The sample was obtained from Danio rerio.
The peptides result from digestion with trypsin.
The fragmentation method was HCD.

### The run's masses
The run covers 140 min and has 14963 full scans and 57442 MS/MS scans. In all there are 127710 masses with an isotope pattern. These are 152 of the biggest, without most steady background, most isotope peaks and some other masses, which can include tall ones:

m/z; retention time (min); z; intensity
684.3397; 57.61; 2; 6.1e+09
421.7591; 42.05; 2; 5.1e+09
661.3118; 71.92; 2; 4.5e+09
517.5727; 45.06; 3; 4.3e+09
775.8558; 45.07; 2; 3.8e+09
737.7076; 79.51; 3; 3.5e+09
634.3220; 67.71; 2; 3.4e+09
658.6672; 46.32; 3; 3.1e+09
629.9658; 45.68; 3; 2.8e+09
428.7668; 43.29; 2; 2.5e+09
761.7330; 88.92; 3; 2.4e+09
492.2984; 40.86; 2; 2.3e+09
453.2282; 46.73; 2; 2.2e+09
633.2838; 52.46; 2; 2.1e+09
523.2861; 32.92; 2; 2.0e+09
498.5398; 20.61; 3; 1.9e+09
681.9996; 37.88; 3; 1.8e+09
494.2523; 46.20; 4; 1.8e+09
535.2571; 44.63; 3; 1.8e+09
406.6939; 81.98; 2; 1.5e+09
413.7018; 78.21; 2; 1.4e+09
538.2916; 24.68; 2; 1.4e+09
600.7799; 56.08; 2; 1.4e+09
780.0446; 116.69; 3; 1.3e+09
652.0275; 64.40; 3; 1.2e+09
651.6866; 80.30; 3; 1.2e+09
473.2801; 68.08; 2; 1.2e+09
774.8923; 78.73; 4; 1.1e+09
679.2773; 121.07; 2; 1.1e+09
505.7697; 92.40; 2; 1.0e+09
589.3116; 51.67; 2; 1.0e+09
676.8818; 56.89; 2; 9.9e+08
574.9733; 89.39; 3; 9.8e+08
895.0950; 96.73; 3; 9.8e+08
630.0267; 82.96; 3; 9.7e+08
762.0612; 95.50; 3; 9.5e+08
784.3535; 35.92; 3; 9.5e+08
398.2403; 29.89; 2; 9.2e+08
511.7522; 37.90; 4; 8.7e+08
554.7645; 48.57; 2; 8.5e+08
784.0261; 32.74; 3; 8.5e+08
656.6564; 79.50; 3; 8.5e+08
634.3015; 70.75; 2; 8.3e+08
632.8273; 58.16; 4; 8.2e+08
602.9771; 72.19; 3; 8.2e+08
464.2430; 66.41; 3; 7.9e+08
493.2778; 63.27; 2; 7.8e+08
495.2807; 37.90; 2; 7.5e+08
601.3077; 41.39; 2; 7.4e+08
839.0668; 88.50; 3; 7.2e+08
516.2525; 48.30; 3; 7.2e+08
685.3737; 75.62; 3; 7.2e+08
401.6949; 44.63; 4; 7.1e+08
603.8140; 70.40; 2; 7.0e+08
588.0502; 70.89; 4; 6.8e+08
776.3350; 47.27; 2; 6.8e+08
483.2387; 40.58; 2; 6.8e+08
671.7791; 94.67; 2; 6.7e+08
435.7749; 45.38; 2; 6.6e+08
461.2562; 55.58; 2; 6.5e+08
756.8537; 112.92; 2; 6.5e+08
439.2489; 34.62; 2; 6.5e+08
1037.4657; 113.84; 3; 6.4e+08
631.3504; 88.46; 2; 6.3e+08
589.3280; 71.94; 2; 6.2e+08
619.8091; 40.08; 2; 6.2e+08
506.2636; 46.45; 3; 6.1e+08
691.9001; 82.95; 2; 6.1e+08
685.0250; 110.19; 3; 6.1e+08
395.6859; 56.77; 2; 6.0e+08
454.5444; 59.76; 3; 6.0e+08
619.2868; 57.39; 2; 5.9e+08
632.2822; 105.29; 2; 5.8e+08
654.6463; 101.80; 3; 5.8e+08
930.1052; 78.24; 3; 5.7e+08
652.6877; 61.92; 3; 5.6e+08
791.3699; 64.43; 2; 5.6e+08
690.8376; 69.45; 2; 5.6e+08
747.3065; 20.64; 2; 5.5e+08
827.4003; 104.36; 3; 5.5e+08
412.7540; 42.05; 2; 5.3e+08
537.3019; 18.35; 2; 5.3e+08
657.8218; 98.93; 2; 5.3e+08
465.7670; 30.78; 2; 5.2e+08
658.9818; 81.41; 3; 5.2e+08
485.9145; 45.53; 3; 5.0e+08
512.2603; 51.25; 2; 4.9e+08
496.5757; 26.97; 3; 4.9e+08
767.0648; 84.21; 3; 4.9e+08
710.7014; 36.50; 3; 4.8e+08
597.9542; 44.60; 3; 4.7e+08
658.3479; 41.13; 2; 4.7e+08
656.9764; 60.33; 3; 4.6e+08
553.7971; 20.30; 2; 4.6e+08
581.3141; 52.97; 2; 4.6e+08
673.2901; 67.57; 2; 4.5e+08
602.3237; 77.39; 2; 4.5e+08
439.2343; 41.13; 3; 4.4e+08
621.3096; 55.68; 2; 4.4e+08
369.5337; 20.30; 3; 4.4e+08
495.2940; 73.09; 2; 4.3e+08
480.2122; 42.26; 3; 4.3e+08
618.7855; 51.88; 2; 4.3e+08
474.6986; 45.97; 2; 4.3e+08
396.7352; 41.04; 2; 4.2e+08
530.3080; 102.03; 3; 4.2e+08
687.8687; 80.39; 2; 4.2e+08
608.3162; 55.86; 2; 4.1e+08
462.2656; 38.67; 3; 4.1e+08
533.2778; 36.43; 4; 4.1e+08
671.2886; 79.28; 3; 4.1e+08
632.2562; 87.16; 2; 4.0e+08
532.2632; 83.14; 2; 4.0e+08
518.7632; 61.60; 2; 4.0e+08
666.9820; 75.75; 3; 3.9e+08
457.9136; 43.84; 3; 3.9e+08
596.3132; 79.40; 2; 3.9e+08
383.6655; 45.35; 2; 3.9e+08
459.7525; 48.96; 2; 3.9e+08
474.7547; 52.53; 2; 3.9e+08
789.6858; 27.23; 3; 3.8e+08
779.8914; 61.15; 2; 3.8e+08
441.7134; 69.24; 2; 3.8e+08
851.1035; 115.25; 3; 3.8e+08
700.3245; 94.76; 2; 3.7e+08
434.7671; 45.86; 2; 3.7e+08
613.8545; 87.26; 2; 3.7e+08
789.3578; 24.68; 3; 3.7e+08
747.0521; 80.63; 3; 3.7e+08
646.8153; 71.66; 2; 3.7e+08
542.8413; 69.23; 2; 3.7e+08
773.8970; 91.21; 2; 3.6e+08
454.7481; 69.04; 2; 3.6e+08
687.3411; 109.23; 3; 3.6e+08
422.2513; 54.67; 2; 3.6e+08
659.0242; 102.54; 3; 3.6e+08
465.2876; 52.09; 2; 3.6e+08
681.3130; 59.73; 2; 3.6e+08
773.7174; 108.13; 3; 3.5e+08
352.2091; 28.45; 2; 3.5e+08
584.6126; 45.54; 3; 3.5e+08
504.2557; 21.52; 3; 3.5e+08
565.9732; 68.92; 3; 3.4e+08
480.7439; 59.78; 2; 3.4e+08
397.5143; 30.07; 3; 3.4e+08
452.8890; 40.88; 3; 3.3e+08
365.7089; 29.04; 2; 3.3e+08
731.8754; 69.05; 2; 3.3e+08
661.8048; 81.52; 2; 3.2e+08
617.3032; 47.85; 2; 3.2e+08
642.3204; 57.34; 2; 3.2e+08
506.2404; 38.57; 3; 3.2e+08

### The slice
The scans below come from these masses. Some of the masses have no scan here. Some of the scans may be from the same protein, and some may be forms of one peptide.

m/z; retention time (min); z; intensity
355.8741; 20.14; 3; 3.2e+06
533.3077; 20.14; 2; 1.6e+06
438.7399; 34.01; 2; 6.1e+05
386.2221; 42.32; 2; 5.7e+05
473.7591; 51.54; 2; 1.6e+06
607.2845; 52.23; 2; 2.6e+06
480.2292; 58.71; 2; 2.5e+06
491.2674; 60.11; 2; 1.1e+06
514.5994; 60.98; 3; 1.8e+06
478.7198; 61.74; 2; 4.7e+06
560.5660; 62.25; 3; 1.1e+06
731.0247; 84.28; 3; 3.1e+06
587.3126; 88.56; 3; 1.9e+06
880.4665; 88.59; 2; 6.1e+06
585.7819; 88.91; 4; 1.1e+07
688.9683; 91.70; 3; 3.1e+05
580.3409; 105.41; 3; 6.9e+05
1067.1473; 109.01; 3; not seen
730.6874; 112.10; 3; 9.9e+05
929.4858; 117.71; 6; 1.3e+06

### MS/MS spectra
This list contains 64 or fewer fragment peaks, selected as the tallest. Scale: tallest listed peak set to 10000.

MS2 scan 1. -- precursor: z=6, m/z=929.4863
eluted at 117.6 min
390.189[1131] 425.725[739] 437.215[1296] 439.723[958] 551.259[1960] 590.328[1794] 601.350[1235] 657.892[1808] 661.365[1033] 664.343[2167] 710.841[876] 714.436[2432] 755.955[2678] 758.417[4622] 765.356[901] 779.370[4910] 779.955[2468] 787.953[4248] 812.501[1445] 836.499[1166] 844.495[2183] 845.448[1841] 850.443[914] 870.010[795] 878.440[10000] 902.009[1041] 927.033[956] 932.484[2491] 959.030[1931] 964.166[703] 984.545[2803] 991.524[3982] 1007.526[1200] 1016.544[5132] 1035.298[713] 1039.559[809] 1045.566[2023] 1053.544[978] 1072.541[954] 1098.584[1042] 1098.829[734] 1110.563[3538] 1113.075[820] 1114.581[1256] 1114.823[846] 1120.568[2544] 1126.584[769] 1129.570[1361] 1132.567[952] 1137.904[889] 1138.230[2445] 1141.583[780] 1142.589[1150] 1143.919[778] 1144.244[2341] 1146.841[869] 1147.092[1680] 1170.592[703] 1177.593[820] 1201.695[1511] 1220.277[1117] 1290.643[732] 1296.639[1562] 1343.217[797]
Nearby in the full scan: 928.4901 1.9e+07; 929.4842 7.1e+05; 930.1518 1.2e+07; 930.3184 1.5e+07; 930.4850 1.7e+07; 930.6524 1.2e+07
Leading candidate: unassigned

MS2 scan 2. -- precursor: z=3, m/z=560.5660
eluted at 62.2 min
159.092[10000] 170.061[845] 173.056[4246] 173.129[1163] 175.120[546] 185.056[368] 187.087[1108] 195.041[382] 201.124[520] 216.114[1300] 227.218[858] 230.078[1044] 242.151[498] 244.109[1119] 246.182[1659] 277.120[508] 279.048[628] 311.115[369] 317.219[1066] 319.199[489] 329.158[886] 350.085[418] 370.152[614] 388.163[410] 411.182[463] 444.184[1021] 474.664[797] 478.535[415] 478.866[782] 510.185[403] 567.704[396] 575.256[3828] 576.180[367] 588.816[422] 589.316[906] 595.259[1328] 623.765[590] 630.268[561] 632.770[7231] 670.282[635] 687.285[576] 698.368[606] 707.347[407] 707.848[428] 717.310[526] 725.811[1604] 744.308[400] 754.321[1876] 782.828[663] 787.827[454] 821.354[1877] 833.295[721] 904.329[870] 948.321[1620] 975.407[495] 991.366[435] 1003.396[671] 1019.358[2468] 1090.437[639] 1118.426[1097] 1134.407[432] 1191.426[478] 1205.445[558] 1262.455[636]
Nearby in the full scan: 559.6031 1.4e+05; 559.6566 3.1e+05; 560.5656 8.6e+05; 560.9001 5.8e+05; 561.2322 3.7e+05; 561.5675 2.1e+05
Leading candidate: DGGWDGRDPEC[+45.9877]EAVK
Probability: 0.40
Lower-ranked matches: something else (prob. 0.60)
Peak identities:
159.092[10000] [W immonium] 170.061[845] [unknown] 173.056[4246] [b2] 173.129[1163] [unknown] 175.120[546] [unknown] 185.056[368] [unknown] 187.087[1108] [unknown] 195.041[382] [unknown] 201.124[520] [unknown] 216.114[1300] [GW-CO internal] 227.218[858] [unknown] 230.078[1044] [b3] 242.151[498] [unknown] 244.109[1119] [GW internal] 246.182[1659] [y2] 277.120[508] [unknown] 279.048[628] [EC[+45.9877] internal] 311.115[369] [unknown] 317.219[1066] [y3] 319.199[489] [unknown] 329.158[886] [DGR internal] 350.085[418] [C[+45.9877]EA internal] 370.152[614] [unknown] 388.163[410] [unknown] 411.182[463] [y7²⁺] 444.184[1021] [DGRD internal] 474.664[797] [unknown] 478.535[415] [unknown] 478.866[782] [unknown] 510.185[403] [unknown] 567.704[396] [unknown] 575.256[3828] [y10²⁺] 576.180[367] [PEC[+45.9877]EA internal] 588.816[422] [unknown] 589.316[906] [unknown] 595.259[1328] [y5] 623.765[590] [y11-H2O²⁺] 630.268[561] [unknown] 632.770[7231] [y11²⁺] 670.282[635] [unknown] 687.285[576] [unknown] 698.368[606] [unknown] 707.347[407] [unknown] 707.848[428] [unknown] 717.310[526] [unknown] 725.811[1604] [y12²⁺] 744.308[400] [b7] 754.321[1876] [y13²⁺] 782.828[663] [y14²⁺] 787.827[454] [unknown] 821.354[1877] [y7] 833.295[721] [unknown] 904.329[870] [unknown] 948.321[1620] [unknown] 975.407[495] [unknown] 991.366[435] [unknown] 1003.396[671] [unknown] 1019.358[2468] [unknown] 1090.437[639] [unknown] 1118.426[1097] [unknown] 1134.407[432] [unknown] 1191.426[478] [unknown] 1205.445[558] [unknown] 1262.455[636] [unknown]

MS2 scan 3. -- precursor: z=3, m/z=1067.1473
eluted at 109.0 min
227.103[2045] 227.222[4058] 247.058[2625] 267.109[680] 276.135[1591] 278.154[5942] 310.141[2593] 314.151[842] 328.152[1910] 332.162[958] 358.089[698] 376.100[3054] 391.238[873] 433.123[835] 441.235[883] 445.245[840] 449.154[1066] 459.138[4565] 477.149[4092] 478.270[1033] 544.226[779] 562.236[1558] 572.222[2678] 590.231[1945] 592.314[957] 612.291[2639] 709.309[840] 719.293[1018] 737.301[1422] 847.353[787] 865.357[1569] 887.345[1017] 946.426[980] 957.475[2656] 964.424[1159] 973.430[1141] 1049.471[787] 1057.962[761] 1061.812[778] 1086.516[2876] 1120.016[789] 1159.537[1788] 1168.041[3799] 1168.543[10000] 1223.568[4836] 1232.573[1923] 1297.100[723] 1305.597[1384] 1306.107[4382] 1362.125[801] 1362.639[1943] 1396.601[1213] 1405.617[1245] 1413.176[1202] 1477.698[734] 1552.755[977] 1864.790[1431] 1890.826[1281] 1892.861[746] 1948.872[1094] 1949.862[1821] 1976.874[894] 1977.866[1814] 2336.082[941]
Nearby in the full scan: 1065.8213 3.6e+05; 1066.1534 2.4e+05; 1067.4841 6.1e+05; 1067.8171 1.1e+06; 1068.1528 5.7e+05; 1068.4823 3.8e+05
Leading candidate: no confident match

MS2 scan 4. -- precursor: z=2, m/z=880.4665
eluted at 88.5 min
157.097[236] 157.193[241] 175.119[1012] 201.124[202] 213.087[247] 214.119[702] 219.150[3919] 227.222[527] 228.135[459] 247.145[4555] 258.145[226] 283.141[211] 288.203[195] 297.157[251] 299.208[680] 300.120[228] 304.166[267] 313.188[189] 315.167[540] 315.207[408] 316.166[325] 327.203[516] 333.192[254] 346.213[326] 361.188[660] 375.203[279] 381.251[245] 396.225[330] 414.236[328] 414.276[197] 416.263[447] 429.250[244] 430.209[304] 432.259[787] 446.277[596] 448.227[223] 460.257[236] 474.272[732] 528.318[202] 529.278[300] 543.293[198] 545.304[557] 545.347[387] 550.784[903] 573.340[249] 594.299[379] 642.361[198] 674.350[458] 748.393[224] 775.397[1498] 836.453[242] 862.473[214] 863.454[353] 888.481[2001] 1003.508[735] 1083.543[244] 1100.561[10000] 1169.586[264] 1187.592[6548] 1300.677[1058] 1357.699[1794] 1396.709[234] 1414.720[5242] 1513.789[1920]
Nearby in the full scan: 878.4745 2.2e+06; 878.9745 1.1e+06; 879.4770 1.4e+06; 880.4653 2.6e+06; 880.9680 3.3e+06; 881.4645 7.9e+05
Leading candidate: VFVGGLSPDITEEQLR
Probability: 0.99
Lower-ranked matches: none in contention
Peak identities:
157.097[236] [VG internal] 157.193[241] [unknown] 175.119[1012] [y1] 201.124[202] [LS internal] 213.087[247] [PD internal] 214.119[702] [VGG internal] 219.150[3919] [a2] 227.222[527] [unknown] 228.135[459] [GGL internal] 247.145[4555] [b2] 258.145[226] [GLS internal] 283.141[211] [unknown] 288.203[195] [y2] 297.157[251] [unknown] 299.208[680] [unknown] 300.120[228] [SPD internal] 304.166[267] [FVG internal] 313.188[189] [unknown] 315.167[540] [GGLS internal] 315.207[408] [unknown] 316.166[325] [unknown] 327.203[516] [VGGL internal] 333.192[254] [unknown] 346.213[326] [b3] 361.188[660] [FVGG internal] 375.203[279] [unknown] 381.251[245] [unknown] 396.225[330] [unknown] 414.236[328] [unknown] 414.276[197] [unknown] 416.263[447] [y3] 429.250[244] [unknown] 430.209[304] [unknown] 432.259[787] [a5] 446.277[596] [unknown] 448.227[223] [unknown] 460.257[236] [b5] 474.272[732] [unknown] 528.318[202] [unknown] 529.278[300] [unknown] 543.293[198] [unknown] 545.304[557] [y4] 545.347[387] [a6] 550.784[903] [y9²⁺] 573.340[249] [b6] 594.299[379] [y10²⁺] 642.361[198] [b7-H2O] 674.350[458] [y5] 748.393[224] [y14-H2O²⁺] 775.397[1498] [y6] 836.453[242] [unknown] 862.473[214] [unknown] 863.454[353] [unknown] 888.481[2001] [y7] 1003.508[735] [y8] 1083.543[244] [y9-NH3] 1100.561[10000] [y9] 1169.586[264] [y10-H2O] 1187.592[6548] [y10] 1300.677[1058] [y11] 1357.699[1794] [y12] 1396.709[234] [y13-H2O] 1414.720[5242] [y13] 1513.789[1920] [y14]

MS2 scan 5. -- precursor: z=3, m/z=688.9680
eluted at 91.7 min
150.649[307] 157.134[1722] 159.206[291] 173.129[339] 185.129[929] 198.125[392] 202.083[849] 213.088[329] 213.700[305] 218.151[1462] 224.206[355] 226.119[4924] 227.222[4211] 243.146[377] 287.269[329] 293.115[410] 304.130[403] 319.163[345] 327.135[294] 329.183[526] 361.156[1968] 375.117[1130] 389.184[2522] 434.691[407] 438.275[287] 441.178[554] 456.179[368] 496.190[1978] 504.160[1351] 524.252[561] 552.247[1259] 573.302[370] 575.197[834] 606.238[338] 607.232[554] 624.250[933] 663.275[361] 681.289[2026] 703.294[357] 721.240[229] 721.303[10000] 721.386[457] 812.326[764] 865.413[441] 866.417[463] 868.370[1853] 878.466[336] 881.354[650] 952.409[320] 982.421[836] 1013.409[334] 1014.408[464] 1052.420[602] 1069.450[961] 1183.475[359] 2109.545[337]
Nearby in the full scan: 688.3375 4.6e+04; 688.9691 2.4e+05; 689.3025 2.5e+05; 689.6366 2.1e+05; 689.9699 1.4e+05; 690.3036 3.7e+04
Leading candidate: IAPQYYEMSNFPQC[+45.9877]EAK
Probability: 0.90
Lower-ranked matches: none in contention
Peak identities:
150.649[307] [unknown] 157.134[1722] [a2] 159.206[291] [unknown] 173.129[339] [unknown] 185.129[929] [b2] 198.125[392] [PQ-CO internal] 202.083[849] [SN internal] 213.088[329] [unknown] 213.700[305] [unknown] 218.151[1462] [y2] 224.206[355] [unknown] 226.119[4924] [PQ internal] 227.222[4211] [unknown] 243.146[377] [unknown] 287.269[329] [unknown] 293.115[410] [YE internal] 304.130[403] [unknown] 319.163[345] [unknown] 327.135[294] [YY internal] 329.183[526] [y3-H2O] 361.156[1968] [y6²⁺] 375.117[1130] [PQC[+45.9877] internal] 389.184[2522] [PQY internal] 434.691[407] [y7²⁺] 438.275[287] [unknown] 441.178[554] [unknown] 456.179[368] [YYE internal] 496.190[1978] [y4] 504.160[1351] [PQC[+45.9877]E internal] 524.252[561] [unknown] 552.247[1259] [PQYY internal] 573.302[370] [b5] 575.197[834] [PQC[+45.9877]EA internal] 606.238[338] [y5-H2O] 607.232[554] [unknown] 624.250[933] [y5] 663.275[361] [unknown] 681.289[2026] [PQYYE internal] 703.294[357] [y6-H2O] 721.240[229] [unknown] 721.303[10000] [y6] 721.386[457] [unknown] 812.326[764] [PQYYEM internal] 865.413[441] [b7] 866.417[463] [b7 13C] 868.370[1853] [y7] 878.466[336] [unknown] 881.354[650] [unknown] 952.409[320] [unknown] 982.421[836] [y8] 1013.409[334] [unknown] 1014.408[464] [unknown] 1052.420[602] [y9-NH3] 1069.450[961] [y9] 1183.475[359] [y10-NH3] 2109.545[337] [unknown]

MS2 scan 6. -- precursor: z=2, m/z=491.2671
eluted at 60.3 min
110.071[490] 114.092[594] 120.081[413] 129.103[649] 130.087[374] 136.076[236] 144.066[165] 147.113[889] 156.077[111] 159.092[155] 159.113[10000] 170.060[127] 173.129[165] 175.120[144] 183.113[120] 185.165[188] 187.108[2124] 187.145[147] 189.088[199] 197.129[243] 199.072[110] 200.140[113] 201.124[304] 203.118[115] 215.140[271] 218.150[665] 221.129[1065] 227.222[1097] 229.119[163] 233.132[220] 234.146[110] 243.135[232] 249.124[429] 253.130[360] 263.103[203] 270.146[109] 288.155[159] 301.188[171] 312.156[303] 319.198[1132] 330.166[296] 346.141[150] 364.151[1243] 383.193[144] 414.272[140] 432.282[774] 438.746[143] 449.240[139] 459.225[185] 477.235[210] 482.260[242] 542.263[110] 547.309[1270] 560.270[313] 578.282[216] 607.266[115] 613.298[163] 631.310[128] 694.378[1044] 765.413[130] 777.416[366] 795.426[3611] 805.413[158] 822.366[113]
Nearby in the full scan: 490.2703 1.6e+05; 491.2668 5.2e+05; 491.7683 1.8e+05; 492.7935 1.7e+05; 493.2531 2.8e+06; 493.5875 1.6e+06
Leading candidate: SVTFDLTAK
Probability: 0.99
Lower-ranked matches: none in contention
Peak identities:
110.071[490] [unknown] 114.092[594] [unknown] 120.081[413] [F immonium] 129.103[649] [y1-H2O] 130.087[374] [y1-NH3] 136.076[236] [unknown] 144.066[165] [unknown] 147.113[889] [y1] 156.077[111] [unknown] 159.092[155] [unknown] 159.113[10000] [a2] 170.060[127] [unknown] 173.129[165] [unknown] 175.120[144] [unknown] 183.113[120] [unknown] 185.165[188] [unknown] 187.108[2124] [b2] 187.145[147] [LT-CO internal] 189.088[199] [unknown] 197.129[243] [LT-H2O internal] 199.072[110] [unknown] 200.140[113] [y2-H2O] 201.124[304] [y2-NH3] 203.118[115] [unknown] 215.140[271] [LT internal] 218.150[665] [y2] 221.129[1065] [TF-CO internal] 227.222[1097] [unknown] 229.119[163] [DL internal] 233.132[220] [unknown] 234.146[110] [unknown] 243.135[232] [unknown] 249.124[429] [TF internal] 253.130[360] [unknown] 263.103[203] [FD internal] 270.146[109] [b3-H2O] 288.155[159] [b3] 301.188[171] [y3-H2O] 312.156[303] [DLT-H2O internal] 319.198[1132] [y3] 330.166[296] [DLT internal] 346.141[150] [TFD-H2O internal] 364.151[1243] [TFD internal] 383.193[144] [unknown] 414.272[140] [y4-H2O] 432.282[774] [y4] 438.746[143] [y8-H2O²⁺] 449.240[139] [unknown] 459.225[185] [unknown] 477.235[210] [TFDL internal] 482.260[242] [p-H2O²⁺] 542.263[110] [unknown] 547.309[1270] [y5] 560.270[313] [unknown] 578.282[216] [unknown] 607.266[115] [unknown] 613.298[163] [unknown] 631.310[128] [unknown] 694.378[1044] [y6] 765.413[130] [unknown] 777.416[366] [y7-H2O] 795.426[3611] [y7] 805.413[158] [unknown] 822.366[113] [unknown]

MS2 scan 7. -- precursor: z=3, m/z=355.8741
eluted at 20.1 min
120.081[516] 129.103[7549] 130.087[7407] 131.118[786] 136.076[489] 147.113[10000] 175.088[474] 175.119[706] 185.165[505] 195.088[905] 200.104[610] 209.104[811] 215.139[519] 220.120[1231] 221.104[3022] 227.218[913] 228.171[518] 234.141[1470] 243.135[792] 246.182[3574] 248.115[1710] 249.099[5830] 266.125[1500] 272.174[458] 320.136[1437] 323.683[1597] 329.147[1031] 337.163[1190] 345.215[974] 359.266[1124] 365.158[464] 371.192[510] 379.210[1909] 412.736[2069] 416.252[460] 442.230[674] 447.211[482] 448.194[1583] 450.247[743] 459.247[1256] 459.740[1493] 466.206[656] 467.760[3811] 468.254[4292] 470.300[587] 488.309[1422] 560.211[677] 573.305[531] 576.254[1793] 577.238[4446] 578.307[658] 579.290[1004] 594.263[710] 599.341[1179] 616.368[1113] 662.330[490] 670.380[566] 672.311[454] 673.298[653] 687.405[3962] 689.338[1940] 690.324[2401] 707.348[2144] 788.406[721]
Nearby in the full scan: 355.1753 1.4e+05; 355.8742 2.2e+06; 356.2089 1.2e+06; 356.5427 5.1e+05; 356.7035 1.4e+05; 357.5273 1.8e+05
Leading candidate: LQHAQELVK
Probability: 0.99
Lower-ranked matches: none in contention
Peak identities:
120.081[516] [unknown] 129.103[7549] [y1-H2O] 130.087[7407] [y1-NH3] 131.118[786] [unknown] 136.076[489] [unknown] 147.113[10000] [y1] 175.088[474] [unknown] 175.119[706] [unknown] 185.165[505] [unknown] 195.088[905] [unknown] 200.104[610] [AQ internal] 209.104[811] [HA internal] 215.139[519] [EL-CO internal] 220.120[1231] [unknown] 221.104[3022] [unknown] 227.218[913] [unknown] 228.171[518] [y2-H2O] 234.141[1470] [unknown] 243.135[792] [EL internal] 246.182[3574] [y2] 248.115[1710] [unknown] 249.099[5830] [unknown] 266.125[1500] [QH internal] 272.174[458] [unknown] 320.136[1437] [unknown] 323.683[1597] [unknown] 329.147[1031] [AQE internal] 337.163[1190] [QHA internal] 345.215[974] [unknown] 359.266[1124] [y3] 365.158[464] [unknown] 371.192[510] [QEL internal] 379.210[1909] [b3] 412.736[2069] [y7²⁺] 416.252[460] [unknown] 442.230[674] [AQEL internal] 447.211[482] [unknown] 448.194[1583] [unknown] 450.247[743] [b4] 459.247[1256] [unknown] 459.740[1493] [unknown] 466.206[656] [HAQE internal] 467.760[3811] [y8-H2O²⁺] 468.254[4292] [y8-NH3²⁺] 470.300[587] [y4-H2O] 488.309[1422] [y4] 560.211[677] [unknown] 573.305[531] [unknown] 576.254[1793] [unknown] 577.238[4446] [unknown] 578.307[658] [b5] 579.290[1004] [unknown] 594.263[710] [unknown] 599.341[1179] [y5-NH3] 616.368[1113] [y5] 662.330[490] [unknown] 670.380[566] [y6-NH3] 672.311[454] [unknown] 673.298[653] [unknown] 687.405[3962] [y6] 689.338[1940] [b6-H2O] 690.324[2401] [b6-NH3] 707.348[2144] [b6] 788.406[721] [unknown]

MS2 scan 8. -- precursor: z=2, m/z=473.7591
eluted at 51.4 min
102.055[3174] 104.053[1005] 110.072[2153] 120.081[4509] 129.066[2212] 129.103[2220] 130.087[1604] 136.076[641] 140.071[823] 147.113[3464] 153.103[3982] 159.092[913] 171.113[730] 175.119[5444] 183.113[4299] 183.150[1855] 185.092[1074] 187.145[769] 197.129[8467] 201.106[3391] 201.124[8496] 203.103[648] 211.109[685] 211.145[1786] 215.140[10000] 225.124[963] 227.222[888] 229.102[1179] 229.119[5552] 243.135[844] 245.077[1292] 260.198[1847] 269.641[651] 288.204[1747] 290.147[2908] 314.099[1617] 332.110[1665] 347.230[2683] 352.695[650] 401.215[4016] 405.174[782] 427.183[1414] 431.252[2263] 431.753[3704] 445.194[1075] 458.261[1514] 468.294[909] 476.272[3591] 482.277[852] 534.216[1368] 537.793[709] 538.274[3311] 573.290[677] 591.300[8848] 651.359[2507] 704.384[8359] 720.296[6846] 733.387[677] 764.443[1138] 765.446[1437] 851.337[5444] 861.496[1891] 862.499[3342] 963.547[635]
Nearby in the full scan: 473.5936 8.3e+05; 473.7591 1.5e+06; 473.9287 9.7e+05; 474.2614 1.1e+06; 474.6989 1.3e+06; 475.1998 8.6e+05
Leading candidate: EILDESLK
Probability: 0.95
Lower-ranked matches: none in contention
Peak identities:
102.055[3174] [a1] 104.053[1005] [unknown] 110.072[2153] [unknown] 120.081[4509] [unknown] 129.066[2212] [unknown] 129.103[2220] [y1-H2O] 130.087[1604] [y1-NH3] 136.076[641] [unknown] 140.071[823] [unknown] 147.113[3464] [y1] 153.103[3982] [unknown] 159.092[913] [unknown] 171.113[730] [unknown] 175.119[5444] [unknown] 183.113[4299] [unknown] 183.150[1855] [unknown] 185.092[1074] [unknown] 187.145[769] [unknown] 197.129[8467] [unknown] 201.106[3391] [unknown] 201.124[8496] [unknown] 203.103[648] [unknown] 211.109[685] [unknown] 211.145[1786] [unknown] 215.140[10000] [a2] 225.124[963] [b2-H2O] 227.222[888] [unknown] 229.102[1179] [unknown] 229.119[5552] [unknown] 243.135[844] [b2] 245.077[1292] [unknown] 260.198[1847] [y2] 269.641[651] [unknown] 288.204[1747] [unknown] 290.147[2908] [unknown] 314.099[1617] [DES-H2O internal] 332.110[1665] [DES internal] 347.230[2683] [y3] 352.695[650] [y6²⁺] 401.215[4016] [unknown] 405.174[782] [unknown] 427.183[1414] [unknown] 431.252[2263] [unknown] 431.753[3704] [unknown] 445.194[1075] [LDES internal] 458.261[1514] [y4-H2O] 468.294[909] [unknown] 476.272[3591] [y4] 482.277[852] [unknown] 534.216[1368] [unknown] 537.793[709] [unknown] 538.274[3311] [unknown] 573.290[677] [y5-H2O] 591.300[8848] [y5] 651.359[2507] [unknown] 704.384[8359] [y6] 720.296[6846] [unknown] 733.387[677] [unknown] 764.443[1138] [unknown] 765.446[1437] [unknown] 851.337[5444] [unknown] 861.496[1891] [unknown] 862.499[3342] [unknown] 963.547[635] [unknown]
Likely interfering peptide: EVVETPLLHPER (3+), giving 175.12 y1; 229.12 b2; 401.22 y3; 538.27 y4; 651.36 y5; 764.44 y6; 861.50 y7

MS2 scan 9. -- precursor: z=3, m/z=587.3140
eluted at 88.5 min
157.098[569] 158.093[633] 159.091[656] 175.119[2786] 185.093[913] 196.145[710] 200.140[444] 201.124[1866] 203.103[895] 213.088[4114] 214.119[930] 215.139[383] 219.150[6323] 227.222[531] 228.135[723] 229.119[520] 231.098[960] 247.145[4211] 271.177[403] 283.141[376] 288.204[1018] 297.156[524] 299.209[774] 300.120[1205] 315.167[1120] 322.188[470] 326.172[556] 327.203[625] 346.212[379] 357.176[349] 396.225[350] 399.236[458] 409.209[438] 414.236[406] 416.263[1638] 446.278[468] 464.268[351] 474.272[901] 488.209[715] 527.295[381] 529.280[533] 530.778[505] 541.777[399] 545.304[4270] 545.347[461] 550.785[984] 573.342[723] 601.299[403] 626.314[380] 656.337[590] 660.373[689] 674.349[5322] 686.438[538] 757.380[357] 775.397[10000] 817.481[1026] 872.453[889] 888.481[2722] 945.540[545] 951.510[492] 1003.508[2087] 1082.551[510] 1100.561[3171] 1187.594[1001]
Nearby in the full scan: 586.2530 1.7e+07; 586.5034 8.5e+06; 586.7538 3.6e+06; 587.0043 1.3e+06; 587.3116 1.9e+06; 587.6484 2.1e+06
Same neutral mass as scan 4, at another charge and at about the same time. Shared peaks include scan 4's y4, y5, y6, y7, y8, y9, y9²⁺ and y10.
Leading candidate: VFVGGLSPDITEEQLR
Probability: 0.99
Lower-ranked matches: none in contention
Peak identities:
157.098[569] [VG internal] 158.093[633] [y1-NH3] 159.091[656] [unknown] 175.119[2786] [y1] 185.093[913] [SP internal] 196.145[710] [unknown] 200.140[444] [unknown] 201.124[1866] [LS internal] 203.103[895] [TE-CO internal] 213.088[4114] [PD internal] 214.119[930] [VGG internal] 215.139[383] [IT internal] 219.150[6323] [a2] 227.222[531] [unknown] 228.135[723] [GGL internal] 229.119[520] [DI internal] 231.098[960] [TE internal] 247.145[4211] [b2] 271.177[403] [y2-NH3] 283.141[376] [unknown] 288.204[1018] [y2] 297.156[524] [unknown] 299.209[774] [unknown] 300.120[1205] [SPD internal] 315.167[1120] [GGLS internal] 322.188[470] [unknown] 326.172[556] [PDI internal] 327.203[625] [VGGL internal] 346.212[379] [b3] 357.176[349] [unknown] 396.225[350] [unknown] 399.236[458] [y3-NH3] 409.209[438] [unknown] 414.236[406] [unknown] 416.263[1638] [y3] 446.278[468] [unknown] 464.268[351] [unknown] 474.272[901] [unknown] 488.209[715] [unknown] 527.295[381] [y4-H2O] 529.280[533] [unknown] 530.778[505] [unknown] 541.777[399] [y9-H2O²⁺] 545.304[4270] [y4] 545.347[461] [a6] 550.785[984] [y9²⁺] 573.342[723] [b6] 601.299[403] [unknown] 626.314[380] [unknown] 656.337[590] [y5-H2O] 660.373[689] [b7] 674.349[5322] [y5] 686.438[538] [unknown] 757.380[357] [y6-H2O] 775.397[10000] [y6] 817.481[1026] [unknown] 872.453[889] [b9] 888.481[2722] [y7] 945.540[545] [unknown] 951.510[492] [unknown] 1003.508[2087] [y8] 1082.551[510] [y9-H2O] 1100.561[3171] [y9] 1187.594[1001] [y10]

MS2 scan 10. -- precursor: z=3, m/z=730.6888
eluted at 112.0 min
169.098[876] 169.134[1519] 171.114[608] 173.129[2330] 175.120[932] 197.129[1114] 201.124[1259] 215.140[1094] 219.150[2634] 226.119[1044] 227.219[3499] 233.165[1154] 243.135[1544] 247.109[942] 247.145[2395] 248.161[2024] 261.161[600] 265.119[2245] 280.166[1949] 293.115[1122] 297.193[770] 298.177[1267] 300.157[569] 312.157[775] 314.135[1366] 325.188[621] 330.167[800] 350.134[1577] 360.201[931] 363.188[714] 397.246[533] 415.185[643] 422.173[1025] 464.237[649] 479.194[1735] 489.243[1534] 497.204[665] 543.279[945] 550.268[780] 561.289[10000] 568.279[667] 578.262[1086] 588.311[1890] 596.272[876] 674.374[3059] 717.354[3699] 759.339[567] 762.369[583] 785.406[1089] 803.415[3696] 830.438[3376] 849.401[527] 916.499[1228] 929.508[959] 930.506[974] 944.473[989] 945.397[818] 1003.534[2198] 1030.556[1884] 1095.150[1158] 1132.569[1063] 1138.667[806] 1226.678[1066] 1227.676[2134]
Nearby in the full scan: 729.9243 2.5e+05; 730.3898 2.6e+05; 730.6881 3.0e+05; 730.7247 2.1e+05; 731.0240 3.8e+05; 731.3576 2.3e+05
Leading candidate: EYFGVYGEIESIELPTDTK
Probability: 0.99
Lower-ranked matches: none in contention
Peak identities:
169.098[876] [unknown] 169.134[1519] [unknown] 171.114[608] [unknown] 173.129[2330] [unknown] 175.120[932] [unknown] 197.129[1114] [unknown] 201.124[1259] [unknown] 215.140[1094] [unknown] 219.150[2634] [unknown] 226.119[1044] [unknown] 227.219[3499] [unknown] 233.165[1154] [unknown] 243.135[1544] [unknown] 247.109[942] [unknown] 247.145[2395] [unknown] 248.161[2024] [y2] 261.161[600] [unknown] 265.119[2245] [a2] 280.166[1949] [unknown] 293.115[1122] [b2] 297.193[770] [unknown] 298.177[1267] [unknown] 300.157[569] [GEI internal] 312.157[775] [IES-H2O internal] 314.135[1366] [PTD internal] 325.188[621] [unknown] 330.167[800] [IES internal] 350.134[1577] [YGE internal] 360.201[931] [unknown] 363.188[714] [y3] 397.246[533] [unknown] 415.185[643] [PTDT internal] 422.173[1025] [b3-H2O] 464.237[649] [y4] 479.194[1735] [b4-H2O] 489.243[1534] [unknown] 497.204[665] [b4] 543.279[945] [y5-H2O] 550.268[780] [unknown] 561.289[10000] [y5] 568.279[667] [a5] 578.262[1086] [b5-H2O] 588.311[1890] [unknown] 596.272[876] [b5] 674.374[3059] [y6] 717.354[3699] [unknown] 759.339[567] [b6] 762.369[583] [unknown] 785.406[1089] [y7-H2O] 803.415[3696] [y7] 830.438[3376] [unknown] 849.401[527] [unknown] 916.499[1228] [y8] 929.508[959] [unknown] 930.506[974] [unknown] 944.473[989] [unknown] 945.397[818] [b8] 1003.534[2198] [y9] 1030.556[1884] [unknown] 1095.150[1158] [unknown] 1132.569[1063] [y10] 1138.667[806] [unknown] 1226.678[1066] [unknown] 1227.676[2134] [unknown]

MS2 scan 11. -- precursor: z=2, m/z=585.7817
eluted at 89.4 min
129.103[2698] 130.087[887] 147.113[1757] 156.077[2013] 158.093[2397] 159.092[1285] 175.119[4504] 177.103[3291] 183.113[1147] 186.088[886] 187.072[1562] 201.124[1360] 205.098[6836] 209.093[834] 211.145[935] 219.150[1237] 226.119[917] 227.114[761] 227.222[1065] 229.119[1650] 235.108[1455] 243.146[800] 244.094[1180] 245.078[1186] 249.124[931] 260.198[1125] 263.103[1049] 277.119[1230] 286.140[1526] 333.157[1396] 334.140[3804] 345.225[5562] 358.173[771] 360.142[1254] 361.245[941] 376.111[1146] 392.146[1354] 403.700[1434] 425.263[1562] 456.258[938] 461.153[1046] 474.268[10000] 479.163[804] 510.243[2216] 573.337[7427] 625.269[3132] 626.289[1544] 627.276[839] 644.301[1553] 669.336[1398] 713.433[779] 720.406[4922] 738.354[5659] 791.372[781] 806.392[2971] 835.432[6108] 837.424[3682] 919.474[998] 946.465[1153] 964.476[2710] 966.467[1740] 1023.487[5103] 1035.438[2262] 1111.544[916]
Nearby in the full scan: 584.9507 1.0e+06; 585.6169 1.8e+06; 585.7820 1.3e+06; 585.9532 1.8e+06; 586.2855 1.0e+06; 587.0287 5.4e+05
Leading candidate: FGEVLDC[+45.9877]TIK
Probability: 0.90
Lower-ranked matches: none in contention
Peak identities:
129.103[2698] [y1-H2O] 130.087[887] [y1-NH3] 147.113[1757] [y1] 156.077[2013] [unknown] 158.093[2397] [unknown] 159.092[1285] [unknown] 175.119[4504] [unknown] 177.103[3291] [a2] 183.113[1147] [unknown] 186.088[886] [unknown] 187.072[1562] [unknown] 201.124[1360] [unknown] 205.098[6836] [b2] 209.093[834] [unknown] 211.145[935] [unknown] 219.150[1237] [unknown] 226.119[917] [unknown] 227.114[761] [unknown] 227.222[1065] [unknown] 229.119[1650] [unknown] 235.108[1455] [unknown] 243.146[800] [unknown] 244.094[1180] [unknown] 245.078[1186] [unknown] 249.124[931] [unknown] 260.198[1125] [y2] 263.103[1049] [unknown] 277.119[1230] [unknown] 286.140[1526] [GEV internal] 333.157[1396] [unknown] 334.140[3804] [b3] 345.225[5562] [unknown] 358.173[771] [unknown] 360.142[1254] [unknown] 361.245[941] [y3] 376.111[1146] [unknown] 392.146[1354] [unknown] 403.700[1434] [unknown] 425.263[1562] [unknown] 456.258[938] [unknown] 461.153[1046] [unknown] 474.268[10000] [unknown] 479.163[804] [LDC[+45.9877]T internal] 510.243[2216] [y4] 573.337[7427] [unknown] 625.269[3132] [y5] 626.289[1544] [unknown] 627.276[839] [unknown] 644.301[1553] [unknown] 669.336[1398] [unknown] 713.433[779] [unknown] 720.406[4922] [unknown] 738.354[5659] [y6] 791.372[781] [unknown] 806.392[2971] [unknown] 835.432[6108] [unknown] 837.424[3682] [y7] 919.474[998] [unknown] 946.465[1153] [unknown] 964.476[2710] [unknown] 966.467[1740] [y8] 1023.487[5103] [y9] 1035.438[2262] [unknown] 1111.544[916] [unknown]
Likely interfering peptide: NKDQGTFEDFVEGLR (3+), giving 175.12 y1; 243.15 b2; 345.23 y3; 358.17 b3; 474.27 y4; 573.34 y5; 644.30 b6; 720.41 y6; 791.37 b7; 835.43 y7; 964.48 y8; 1035.44 b9; 1111.54 y9

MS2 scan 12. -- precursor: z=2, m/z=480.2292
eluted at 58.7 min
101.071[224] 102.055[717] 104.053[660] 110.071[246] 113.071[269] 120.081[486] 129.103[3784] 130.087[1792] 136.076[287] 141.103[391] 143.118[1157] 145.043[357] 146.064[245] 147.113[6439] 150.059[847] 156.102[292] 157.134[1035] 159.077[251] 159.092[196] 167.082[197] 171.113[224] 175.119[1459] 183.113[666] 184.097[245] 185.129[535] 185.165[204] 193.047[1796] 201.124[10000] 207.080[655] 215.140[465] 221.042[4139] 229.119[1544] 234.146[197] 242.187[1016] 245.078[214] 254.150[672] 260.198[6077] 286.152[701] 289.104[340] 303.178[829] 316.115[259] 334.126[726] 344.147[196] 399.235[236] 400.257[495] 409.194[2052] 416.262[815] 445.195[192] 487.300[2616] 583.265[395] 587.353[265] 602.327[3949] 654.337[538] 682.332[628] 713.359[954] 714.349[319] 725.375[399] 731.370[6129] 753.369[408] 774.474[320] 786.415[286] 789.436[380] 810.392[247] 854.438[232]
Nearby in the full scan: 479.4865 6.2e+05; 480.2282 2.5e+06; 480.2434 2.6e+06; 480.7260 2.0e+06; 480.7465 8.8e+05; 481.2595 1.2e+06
Leading candidate: no peptide assigned

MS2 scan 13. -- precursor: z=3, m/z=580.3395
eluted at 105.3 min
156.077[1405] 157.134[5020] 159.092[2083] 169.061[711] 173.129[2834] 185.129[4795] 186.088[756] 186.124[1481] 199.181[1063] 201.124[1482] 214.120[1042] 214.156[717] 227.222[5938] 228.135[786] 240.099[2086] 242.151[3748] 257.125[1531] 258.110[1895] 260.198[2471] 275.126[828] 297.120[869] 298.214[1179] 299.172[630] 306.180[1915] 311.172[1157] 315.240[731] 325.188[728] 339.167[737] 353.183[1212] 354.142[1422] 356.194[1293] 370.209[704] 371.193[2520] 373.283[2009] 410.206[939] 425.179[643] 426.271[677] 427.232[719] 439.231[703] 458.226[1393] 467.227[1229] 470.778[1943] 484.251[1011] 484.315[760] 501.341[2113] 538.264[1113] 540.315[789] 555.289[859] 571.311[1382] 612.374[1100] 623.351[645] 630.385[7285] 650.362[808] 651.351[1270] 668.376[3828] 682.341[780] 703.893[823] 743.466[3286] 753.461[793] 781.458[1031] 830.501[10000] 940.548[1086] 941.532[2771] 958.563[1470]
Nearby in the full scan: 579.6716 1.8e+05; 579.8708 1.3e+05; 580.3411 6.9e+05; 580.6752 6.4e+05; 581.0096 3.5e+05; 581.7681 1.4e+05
Leading candidate: ALIQQGGLQSIEQLIK
Probability: 0.99
Lower-ranked matches: none in contention
Peak identities:
156.077[1405] [unknown] 157.134[5020] [a2] 159.092[2083] [unknown] 169.061[711] [unknown] 173.129[2834] [SI-CO internal] 185.129[4795] [b2] 186.088[756] [QG internal] 186.124[1481] [unknown] 199.181[1063] [unknown] 201.124[1482] [SI internal] 214.120[1042] [unknown] 214.156[717] [IQ-CO internal] 227.222[5938] [unknown] 228.135[786] [GGL internal] 240.099[2086] [EQ-H2O internal] 242.151[3748] [IQ internal] 257.125[1531] [QQ internal] 258.110[1895] [EQ internal] 260.198[2471] [y2] 275.126[828] [unknown] 297.120[869] [unknown] 298.214[1179] [b3] 299.172[630] [GLQ internal] 306.180[1915] [unknown] 311.172[1157] [unknown] 315.240[731] [unknown] 325.188[728] [unknown] 339.167[737] [unknown] 353.183[1212] [IEQ-H2O internal] 354.142[1422] [unknown] 356.194[1293] [QGGL internal] 370.209[704] [IQQ internal] 371.193[2520] [IEQ internal] 373.283[2009] [y3] 410.206[939] [unknown] 425.179[643] [unknown] 426.271[677] [b4] 427.232[719] [IQQG internal] 439.231[703] [unknown] 458.226[1393] [QSIE internal] 467.227[1229] [unknown] 470.778[1943] [y8-H2O²⁺] 484.251[1011] [unknown] 484.315[760] [y4-NH3] 501.341[2113] [y4] 538.264[1113] [unknown] 540.315[789] [unknown] 555.289[859] [unknown] 571.311[1382] [unknown] 612.374[1100] [y5-H2O] 623.351[645] [unknown] 630.385[7285] [y5] 650.362[808] [b7-H2O] 651.351[1270] [b7-NH3] 668.376[3828] [b7] 682.341[780] [unknown] 703.893[823] [unknown] 743.466[3286] [y6] 753.461[793] [a8] 781.458[1031] [b8] 830.501[10000] [y7] 940.548[1086] [y8-H2O] 941.532[2771] [y8-NH3] 958.563[1470] [y8]

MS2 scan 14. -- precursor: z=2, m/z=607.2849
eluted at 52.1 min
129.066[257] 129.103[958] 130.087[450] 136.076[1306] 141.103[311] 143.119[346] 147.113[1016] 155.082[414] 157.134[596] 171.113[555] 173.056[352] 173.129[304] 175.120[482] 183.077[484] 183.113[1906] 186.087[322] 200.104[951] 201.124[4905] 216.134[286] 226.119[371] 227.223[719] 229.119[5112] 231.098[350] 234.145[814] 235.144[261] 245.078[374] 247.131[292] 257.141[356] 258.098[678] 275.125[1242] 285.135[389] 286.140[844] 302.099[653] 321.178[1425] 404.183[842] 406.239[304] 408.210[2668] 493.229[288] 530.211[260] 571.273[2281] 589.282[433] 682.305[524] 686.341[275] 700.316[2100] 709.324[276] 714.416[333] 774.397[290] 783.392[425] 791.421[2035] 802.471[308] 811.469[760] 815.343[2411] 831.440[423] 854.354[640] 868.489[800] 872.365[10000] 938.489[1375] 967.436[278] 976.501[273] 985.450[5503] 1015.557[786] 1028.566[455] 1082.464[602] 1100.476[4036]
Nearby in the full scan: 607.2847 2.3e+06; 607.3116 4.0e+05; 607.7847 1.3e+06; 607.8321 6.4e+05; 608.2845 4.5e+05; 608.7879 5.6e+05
Leading candidate: LDLGDEYSSSK
Probability: 0.99
Lower-ranked matches: none in contention
Peak identities:
129.066[257] [unknown] 129.103[958] [y1-H2O] 130.087[450] [y1-NH3] 136.076[1306] [Y immonium] 141.103[311] [unknown] 143.119[346] [LG-CO internal] 147.113[1016] [y1] 155.082[414] [unknown] 157.134[596] [unknown] 171.113[555] [LG internal] 173.056[352] [GD internal] 173.129[304] [unknown] 175.120[482] [unknown] 183.077[484] [unknown] 183.113[1906] [unknown] 186.087[322] [unknown] 200.104[951] [unknown] 201.124[4905] [a2] 216.134[286] [y2-H2O] 226.119[371] [unknown] 227.223[719] [unknown] 229.119[5112] [b2] 231.098[350] [unknown] 234.145[814] [y2] 235.144[261] [unknown] 245.078[374] [DE internal] 247.131[292] [unknown] 257.141[356] [unknown] 258.098[678] [unknown] 275.125[1242] [unknown] 285.135[389] [unknown] 286.140[844] [y5²⁺] 302.099[653] [GDE internal] 321.178[1425] [y3] 404.183[842] [unknown] 406.239[304] [unknown] 408.210[2668] [y4] 493.229[288] [y9²⁺] 530.211[260] [unknown] 571.273[2281] [y5] 589.282[433] [unknown] 682.305[524] [y6-H2O] 686.341[275] [unknown] 700.316[2100] [y6] 709.324[276] [unknown] 714.416[333] [unknown] 774.397[290] [unknown] 783.392[425] [unknown] 791.421[2035] [unknown] 802.471[308] [unknown] 811.469[760] [unknown] 815.343[2411] [y7] 831.440[423] [unknown] 854.354[640] [y8-H2O] 868.489[800] [unknown] 872.365[10000] [y8] 938.489[1375] [unknown] 967.436[278] [y9-H2O] 976.501[273] [unknown] 985.450[5503] [y9] 1015.557[786] [unknown] 1028.566[455] [unknown] 1082.464[602] [y10-H2O] 1100.476[4036] [y10]

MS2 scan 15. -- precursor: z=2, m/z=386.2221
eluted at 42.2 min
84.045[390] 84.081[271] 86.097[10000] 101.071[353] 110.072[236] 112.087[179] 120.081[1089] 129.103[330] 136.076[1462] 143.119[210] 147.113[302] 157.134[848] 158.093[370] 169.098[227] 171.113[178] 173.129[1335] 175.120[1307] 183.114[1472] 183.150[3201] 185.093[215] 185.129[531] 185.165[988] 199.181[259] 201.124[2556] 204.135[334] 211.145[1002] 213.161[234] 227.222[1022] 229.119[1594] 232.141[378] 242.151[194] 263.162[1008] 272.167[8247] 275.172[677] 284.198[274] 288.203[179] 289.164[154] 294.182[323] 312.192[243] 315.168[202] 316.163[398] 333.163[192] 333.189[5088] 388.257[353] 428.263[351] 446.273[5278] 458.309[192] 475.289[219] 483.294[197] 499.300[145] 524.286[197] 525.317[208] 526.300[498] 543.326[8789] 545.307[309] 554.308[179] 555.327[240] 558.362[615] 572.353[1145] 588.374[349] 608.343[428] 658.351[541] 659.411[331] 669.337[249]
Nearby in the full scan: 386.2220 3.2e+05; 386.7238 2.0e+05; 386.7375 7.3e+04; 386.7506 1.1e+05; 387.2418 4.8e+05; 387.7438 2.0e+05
Leading candidate: LDPLTGR
Probability: 0.99
Lower-ranked matches: none in contention
Peak identities:
84.045[390] [unknown] 84.081[271] [unknown] 86.097[10000] [L/I immonium] 101.071[353] [unknown] 110.072[236] [unknown] 112.087[179] [R-NH3 immonium] 120.081[1089] [unknown] 129.103[330] [unknown] 136.076[1462] [unknown] 143.119[210] [unknown] 147.113[302] [unknown] 157.134[848] [unknown] 158.093[370] [y1-NH3] 169.098[227] [unknown] 171.113[178] [unknown] 173.129[1335] [unknown] 175.120[1307] [y1] 183.114[1472] [unknown] 183.150[3201] [PL-CO internal] 185.093[215] [unknown] 185.129[531] [unknown] 185.165[988] [unknown] 199.181[259] [unknown] 201.124[2556] [a2] 204.135[334] [unknown] 211.145[1002] [PL internal] 213.161[234] [unknown] 227.222[1022] [unknown] 229.119[1594] [b2] 232.141[378] [y2] 242.151[194] [unknown] 263.162[1008] [y5-H2O²⁺] 272.167[8247] [y5²⁺] 275.172[677] [unknown] 284.198[274] [unknown] 288.203[179] [unknown] 289.164[154] [unknown] 294.182[323] [PLT-H2O internal] 312.192[243] [PLT internal] 315.168[202] [unknown] 316.163[398] [y3-NH3] 333.163[192] [unknown] 333.189[5088] [y3] 388.257[353] [unknown] 428.263[351] [y4-H2O] 446.273[5278] [y4] 458.309[192] [unknown] 475.289[219] [unknown] 483.294[197] [unknown] 499.300[145] [unknown] 524.286[197] [unknown] 525.317[208] [y5-H2O] 526.300[498] [y5-NH3] 543.326[8789] [y5] 545.307[309] [unknown] 554.308[179] [unknown] 555.327[240] [unknown] 558.362[615] [unknown] 572.353[1145] [unknown] 588.374[349] [unknown] 608.343[428] [unknown] 658.351[541] [y6] 659.411[331] [unknown] 669.337[249] [unknown]

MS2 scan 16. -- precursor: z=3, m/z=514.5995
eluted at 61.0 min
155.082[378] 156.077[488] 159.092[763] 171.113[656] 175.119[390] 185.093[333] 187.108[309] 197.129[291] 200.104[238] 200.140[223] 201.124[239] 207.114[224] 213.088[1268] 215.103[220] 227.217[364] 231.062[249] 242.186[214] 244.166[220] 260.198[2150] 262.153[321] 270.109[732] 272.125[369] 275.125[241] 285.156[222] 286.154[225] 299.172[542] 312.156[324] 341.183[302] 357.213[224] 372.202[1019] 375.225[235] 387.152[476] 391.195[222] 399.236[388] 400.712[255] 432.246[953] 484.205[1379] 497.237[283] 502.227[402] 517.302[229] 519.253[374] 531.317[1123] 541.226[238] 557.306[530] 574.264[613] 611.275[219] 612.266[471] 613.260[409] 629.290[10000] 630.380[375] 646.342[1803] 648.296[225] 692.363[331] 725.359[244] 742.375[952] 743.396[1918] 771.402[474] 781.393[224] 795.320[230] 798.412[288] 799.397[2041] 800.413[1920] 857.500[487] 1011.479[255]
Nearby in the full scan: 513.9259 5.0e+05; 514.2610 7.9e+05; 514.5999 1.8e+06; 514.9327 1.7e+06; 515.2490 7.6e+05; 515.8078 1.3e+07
Leading candidate: REIDDLGPDVGDIK
Probability: 0.99
Lower-ranked matches: none in contention
Peak identities:
155.082[378] [GP internal] 156.077[488] [unknown] 159.092[763] [unknown] 171.113[656] [LG internal] 175.119[390] [unknown] 185.093[333] [PD-CO internal] 187.108[309] [DV-CO internal] 197.129[291] [unknown] 200.104[238] [unknown] 200.140[223] [unknown] 201.124[239] [unknown] 207.114[224] [unknown] 213.088[1268] [PD internal] 215.103[220] [DV internal] 227.217[364] [unknown] 231.062[249] [DD internal] 242.186[214] [y2-H2O] 244.166[220] [unknown] 260.198[2150] [y2] 262.153[321] [unknown] 270.109[732] [GPD internal] 272.125[369] [DVG internal] 275.125[241] [unknown] 285.156[222] [unknown] 286.154[225] [b2] 299.172[542] [unknown] 312.156[324] [PDV internal] 341.183[302] [unknown] 357.213[224] [y3-H2O] 372.202[1019] [y7²⁺] 375.225[235] [y3] 387.152[476] [DVGD internal] 391.195[222] [b7-H2O²⁺] 399.236[388] [b3] 400.712[255] [y8²⁺] 432.246[953] [y4] 484.205[1379] [PDVGD internal] 497.237[283] [b4-NH3] 502.227[402] [unknown] 517.302[229] [unknown] 519.253[374] [unknown] 531.317[1123] [y5] 541.226[238] [unknown] 557.306[530] [unknown] 574.264[613] [unknown] 611.275[219] [b5-H2O] 612.266[471] [b5-NH3] 613.260[409] [unknown] 629.290[10000] [b5] 630.380[375] [unknown] 646.342[1803] [y6] 648.296[225] [unknown] 692.363[331] [unknown] 725.359[244] [unknown] 742.375[952] [b6] 743.396[1918] [y7] 771.402[474] [a7] 781.393[224] [b7-H2O] 795.320[230] [unknown] 798.412[288] [unknown] 799.397[2041] [b7] 800.413[1920] [y8] 857.500[487] [unknown] 1011.479[255] [b9]

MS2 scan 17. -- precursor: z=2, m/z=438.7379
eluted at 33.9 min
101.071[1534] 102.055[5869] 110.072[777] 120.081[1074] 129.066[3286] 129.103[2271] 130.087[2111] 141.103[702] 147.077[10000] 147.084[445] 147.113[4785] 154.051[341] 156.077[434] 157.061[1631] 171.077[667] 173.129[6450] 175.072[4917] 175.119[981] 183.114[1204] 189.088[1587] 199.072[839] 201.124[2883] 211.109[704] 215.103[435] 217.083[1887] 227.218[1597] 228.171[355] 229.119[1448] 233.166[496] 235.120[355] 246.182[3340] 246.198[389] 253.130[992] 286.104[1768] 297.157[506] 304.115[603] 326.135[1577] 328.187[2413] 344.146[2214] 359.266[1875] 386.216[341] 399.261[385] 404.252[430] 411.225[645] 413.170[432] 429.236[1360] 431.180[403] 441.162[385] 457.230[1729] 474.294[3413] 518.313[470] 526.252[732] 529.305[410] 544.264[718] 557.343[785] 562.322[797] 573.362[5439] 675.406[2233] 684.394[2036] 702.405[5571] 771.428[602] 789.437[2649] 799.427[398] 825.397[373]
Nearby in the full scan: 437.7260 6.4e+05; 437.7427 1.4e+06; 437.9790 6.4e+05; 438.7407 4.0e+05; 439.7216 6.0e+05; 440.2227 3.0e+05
Leading candidate: SSEVDLVK
Probability: 0.99
Lower-ranked matches: none in contention
Peak identities:
101.071[1534] [unknown] 102.055[5869] [E immonium] 110.072[777] [unknown] 120.081[1074] [unknown] 129.066[3286] [unknown] 129.103[2271] [y1-H2O] 130.087[2111] [y1-NH3] 141.103[702] [unknown] 147.077[10000] [a2] 147.084[445] [unknown] 147.113[4785] [y1] 154.051[341] [unknown] 156.077[434] [unknown] 157.061[1631] [b2-H2O] 171.077[667] [unknown] 173.129[6450] [unknown] 175.072[4917] [b2] 175.119[981] [unknown] 183.114[1204] [unknown] 189.088[1587] [SE-CO internal] 199.072[839] [SE-H2O internal] 201.124[2883] [EV-CO internal] 211.109[704] [EV-H2O internal] 215.103[435] [VD internal] 217.083[1887] [SE internal] 227.218[1597] [unknown] 228.171[355] [y2-H2O] 229.119[1448] [EV internal] 233.166[496] [unknown] 235.120[355] [unknown] 246.182[3340] [y2] 246.198[389] [unknown] 253.130[992] [unknown] 286.104[1768] [b3-H2O] 297.157[506] [unknown] 304.115[603] [b3] 326.135[1577] [EVD-H2O internal] 328.187[2413] [VDL internal] 344.146[2214] [EVD internal] 359.266[1875] [y3] 386.216[341] [y7-H2O²⁺] 399.261[385] [unknown] 404.252[430] [unknown] 411.225[645] [unknown] 413.170[432] [unknown] 429.236[1360] [unknown] 431.180[403] [SEVD internal] 441.162[385] [unknown] 457.230[1729] [EVDL internal] 474.294[3413] [y4] 518.313[470] [unknown] 526.252[732] [unknown] 529.305[410] [unknown] 544.264[718] [unknown] 557.343[785] [unknown] 562.322[797] [unknown] 573.362[5439] [y5] 675.406[2233] [unknown] 684.394[2036] [y6-H2O] 702.405[5571] [y6] 771.428[602] [y7-H2O] 789.437[2649] [y7] 799.427[398] [unknown] 825.397[373] [unknown]

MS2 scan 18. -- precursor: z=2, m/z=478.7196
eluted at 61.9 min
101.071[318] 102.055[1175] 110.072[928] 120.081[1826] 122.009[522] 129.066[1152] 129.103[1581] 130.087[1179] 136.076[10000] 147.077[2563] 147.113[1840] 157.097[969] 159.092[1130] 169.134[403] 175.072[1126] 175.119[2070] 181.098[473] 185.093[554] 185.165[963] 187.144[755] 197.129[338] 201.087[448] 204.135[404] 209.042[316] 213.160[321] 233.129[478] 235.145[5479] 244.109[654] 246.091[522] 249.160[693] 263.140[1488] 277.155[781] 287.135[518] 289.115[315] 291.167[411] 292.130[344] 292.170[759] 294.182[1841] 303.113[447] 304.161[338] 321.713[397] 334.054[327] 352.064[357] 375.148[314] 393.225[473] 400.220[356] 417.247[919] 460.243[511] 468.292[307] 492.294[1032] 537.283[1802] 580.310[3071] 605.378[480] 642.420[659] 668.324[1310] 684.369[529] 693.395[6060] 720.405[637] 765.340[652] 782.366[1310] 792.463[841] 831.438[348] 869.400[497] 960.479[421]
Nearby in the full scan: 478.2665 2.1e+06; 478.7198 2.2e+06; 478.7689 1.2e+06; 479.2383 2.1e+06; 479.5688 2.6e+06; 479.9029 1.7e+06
Leading candidate: C[+45.9877]SDIVFAR
Probability: 0.90
Lower-ranked matches: none in contention
Peak identities:
101.071[318] [unknown] 102.055[1175] [unknown] 110.072[928] [unknown] 120.081[1826] [F immonium] 122.009[522] [a1] 129.066[1152] [unknown] 129.103[1581] [unknown] 130.087[1179] [unknown] 136.076[10000] [unknown] 147.077[2563] [unknown] 147.113[1840] [unknown] 157.097[969] [unknown] 159.092[1130] [unknown] 169.134[403] [unknown] 175.072[1126] [unknown] 175.119[2070] [y1] 181.098[473] [unknown] 185.093[554] [unknown] 185.165[963] [unknown] 187.144[755] [unknown] 197.129[338] [unknown] 201.087[448] [unknown] 204.135[404] [unknown] 209.042[316] [a2] 213.160[321] [unknown] 233.129[478] [unknown] 235.145[5479] [unknown] 244.109[654] [unknown] 246.091[522] [unknown] 249.160[693] [unknown] 263.140[1488] [unknown] 277.155[781] [unknown] 287.135[518] [unknown] 289.115[315] [unknown] 291.167[411] [unknown] 292.130[344] [unknown] 292.170[759] [unknown] 294.182[1841] [unknown] 303.113[447] [unknown] 304.161[338] [unknown] 321.713[397] [unknown] 334.054[327] [b3-H2O] 352.064[357] [b3] 375.148[314] [unknown] 393.225[473] [y3] 400.220[356] [unknown] 417.247[919] [unknown] 460.243[511] [unknown] 468.292[307] [unknown] 492.294[1032] [y4] 537.283[1802] [unknown] 580.310[3071] [unknown] 605.378[480] [y5] 642.420[659] [unknown] 668.324[1310] [unknown] 684.369[529] [unknown] 693.395[6060] [unknown] 720.405[637] [y6] 765.340[652] [unknown] 782.366[1310] [unknown] 792.463[841] [unknown] 831.438[348] [unknown] 869.400[497] [unknown] 960.479[421] [unknown]
Likely interfering peptide: SPYQEFTDHLAK (3+), giving 147.11 y1; 185.09 b2; 468.29 y4; 684.37 y6; 831.44 y7; 960.48 y8

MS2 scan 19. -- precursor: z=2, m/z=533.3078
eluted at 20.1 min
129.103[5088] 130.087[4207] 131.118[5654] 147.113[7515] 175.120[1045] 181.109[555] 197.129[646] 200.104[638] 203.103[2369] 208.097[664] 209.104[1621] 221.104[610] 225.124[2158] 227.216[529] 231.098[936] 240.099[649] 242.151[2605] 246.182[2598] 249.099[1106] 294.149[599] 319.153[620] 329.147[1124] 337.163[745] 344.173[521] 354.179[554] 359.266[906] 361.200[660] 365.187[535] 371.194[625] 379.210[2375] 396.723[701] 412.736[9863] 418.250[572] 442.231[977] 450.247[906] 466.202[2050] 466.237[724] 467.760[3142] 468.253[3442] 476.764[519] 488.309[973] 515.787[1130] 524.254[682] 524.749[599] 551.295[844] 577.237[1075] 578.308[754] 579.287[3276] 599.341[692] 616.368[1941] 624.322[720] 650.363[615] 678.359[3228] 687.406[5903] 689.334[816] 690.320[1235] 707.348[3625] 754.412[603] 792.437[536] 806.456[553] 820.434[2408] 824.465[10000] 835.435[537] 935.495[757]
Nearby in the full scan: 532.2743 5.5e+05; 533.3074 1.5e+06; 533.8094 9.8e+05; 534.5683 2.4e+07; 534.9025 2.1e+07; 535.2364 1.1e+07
The same neutral mass as scan 7, in a different charge state and at about the same time. The peaks in common include scan 7's b6, y1, y2, y3, y4, y5, y6 and y7²⁺.
Leading candidate: LQHAQELVK
Probability: 0.99
Lower-ranked matches: none in contention
Peak identities:
129.103[5088] [y1-H2O] 130.087[4207] [y1-NH3] 131.118[5654] [unknown] 147.113[7515] [y1] 175.120[1045] [unknown] 181.109[555] [HA-CO internal] 197.129[646] [unknown] 200.104[638] [AQ internal] 203.103[2369] [unknown] 208.097[664] [unknown] 209.104[1621] [HA internal] 221.104[610] [unknown] 225.124[2158] [b2-NH3] 227.216[529] [unknown] 231.098[936] [unknown] 240.099[649] [unknown] 242.151[2605] [b2] 246.182[2598] [y2] 249.099[1106] [unknown] 294.149[599] [unknown] 319.153[620] [unknown] 329.147[1124] [AQE internal] 337.163[745] [QHA internal] 344.173[521] [unknown] 354.179[554] [b6²⁺] 359.266[906] [y3] 361.200[660] [b3-H2O] 365.187[535] [unknown] 371.194[625] [QEL internal] 379.210[2375] [b3] 396.723[701] [unknown] 412.736[9863] [y7²⁺] 418.250[572] [unknown] 442.231[977] [AQEL internal] 450.247[906] [b4] 466.202[2050] [unknown] 466.237[724] [unknown] 467.760[3142] [y8-H2O²⁺] 468.253[3442] [y8-NH3²⁺] 476.764[519] [y8²⁺] 488.309[973] [y4] 515.787[1130] [unknown] 524.254[682] [unknown] 524.749[599] [unknown] 551.295[844] [unknown] 577.237[1075] [unknown] 578.308[754] [b5] 579.287[3276] [unknown] 599.341[692] [y5-NH3] 616.368[1941] [y5] 624.322[720] [unknown] 650.363[615] [unknown] 678.359[3228] [unknown] 687.406[5903] [y6] 689.334[816] [b6-H2O] 690.320[1235] [b6-NH3] 707.348[3625] [b6] 754.412[603] [unknown] 792.437[536] [a7] 806.456[553] [y7-H2O] 820.434[2408] [b7] 824.465[10000] [y7] 835.435[537] [unknown] 935.495[757] [y8-NH3]

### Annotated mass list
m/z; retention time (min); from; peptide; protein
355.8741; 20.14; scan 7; LQHAQELVK; pdcd6ip
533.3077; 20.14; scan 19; LQHAQELVK; pdcd6ip
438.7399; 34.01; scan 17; SSEVDLVK; pdcd6ip
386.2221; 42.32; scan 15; LDPLTGR; a variant or close relative of hnrnpdl
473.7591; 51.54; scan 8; EILDESLK; pdcd6ip
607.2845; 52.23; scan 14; LDLGDEYSSSK; dhx15
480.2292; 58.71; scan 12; unknown; -
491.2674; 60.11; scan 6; SVTFDLTAK; pdcd6ip
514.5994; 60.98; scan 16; REIDDLGPDVGDIK; dhx15
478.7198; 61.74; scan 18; C[+45.9877]SDIVFAR; pdcd6ip
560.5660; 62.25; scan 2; DGGWDGRDPEC[+45.9877]EAVK (only a guess); -
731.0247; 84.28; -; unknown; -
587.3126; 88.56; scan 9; VFVGGLSPDITEEQLR; hnrnpdl
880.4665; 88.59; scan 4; VFVGGLSPDITEEQLR; hnrnpdl
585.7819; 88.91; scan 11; FGEVLDC[+45.9877]TIK; hnrnpdl
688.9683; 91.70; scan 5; IAPQYYEMSNFPQC[+45.9877]EAK; dhx15
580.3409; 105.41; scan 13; ALIQQGGLQSIEQLIK; pdcd6ip
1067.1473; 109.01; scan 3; unknown; -
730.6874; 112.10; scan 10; EYFGVYGEIESIELPTDTK; hnrnpdl
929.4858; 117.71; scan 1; unknown; -

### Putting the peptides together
- Scans 4, 9, 10, 11 and 15: 4 peptides of Heterogeneous nuclear ribonucleoprotein D-like isoform X1 (hnrnpdl, A0AC58GJC7) or of its close relatives.
- Scans 5, 14 and 16: 3 peptides of ATP-dependent RNA helicase DHX15 (dhx15, E7F3I8). These scans cover residues 7-17, 345-358 and 735-751 of its 769 residues.
- Scans 6, 7, 8, 13, 17, 18 and 19: 6 peptides of Programmed cell death 6-interacting protein (pdcd6ip, A0A8M2B6D5). These scans cover residues 12-19, 279-287, 425-440, 451-458, 577-585 and 693-700 of its 871 residues.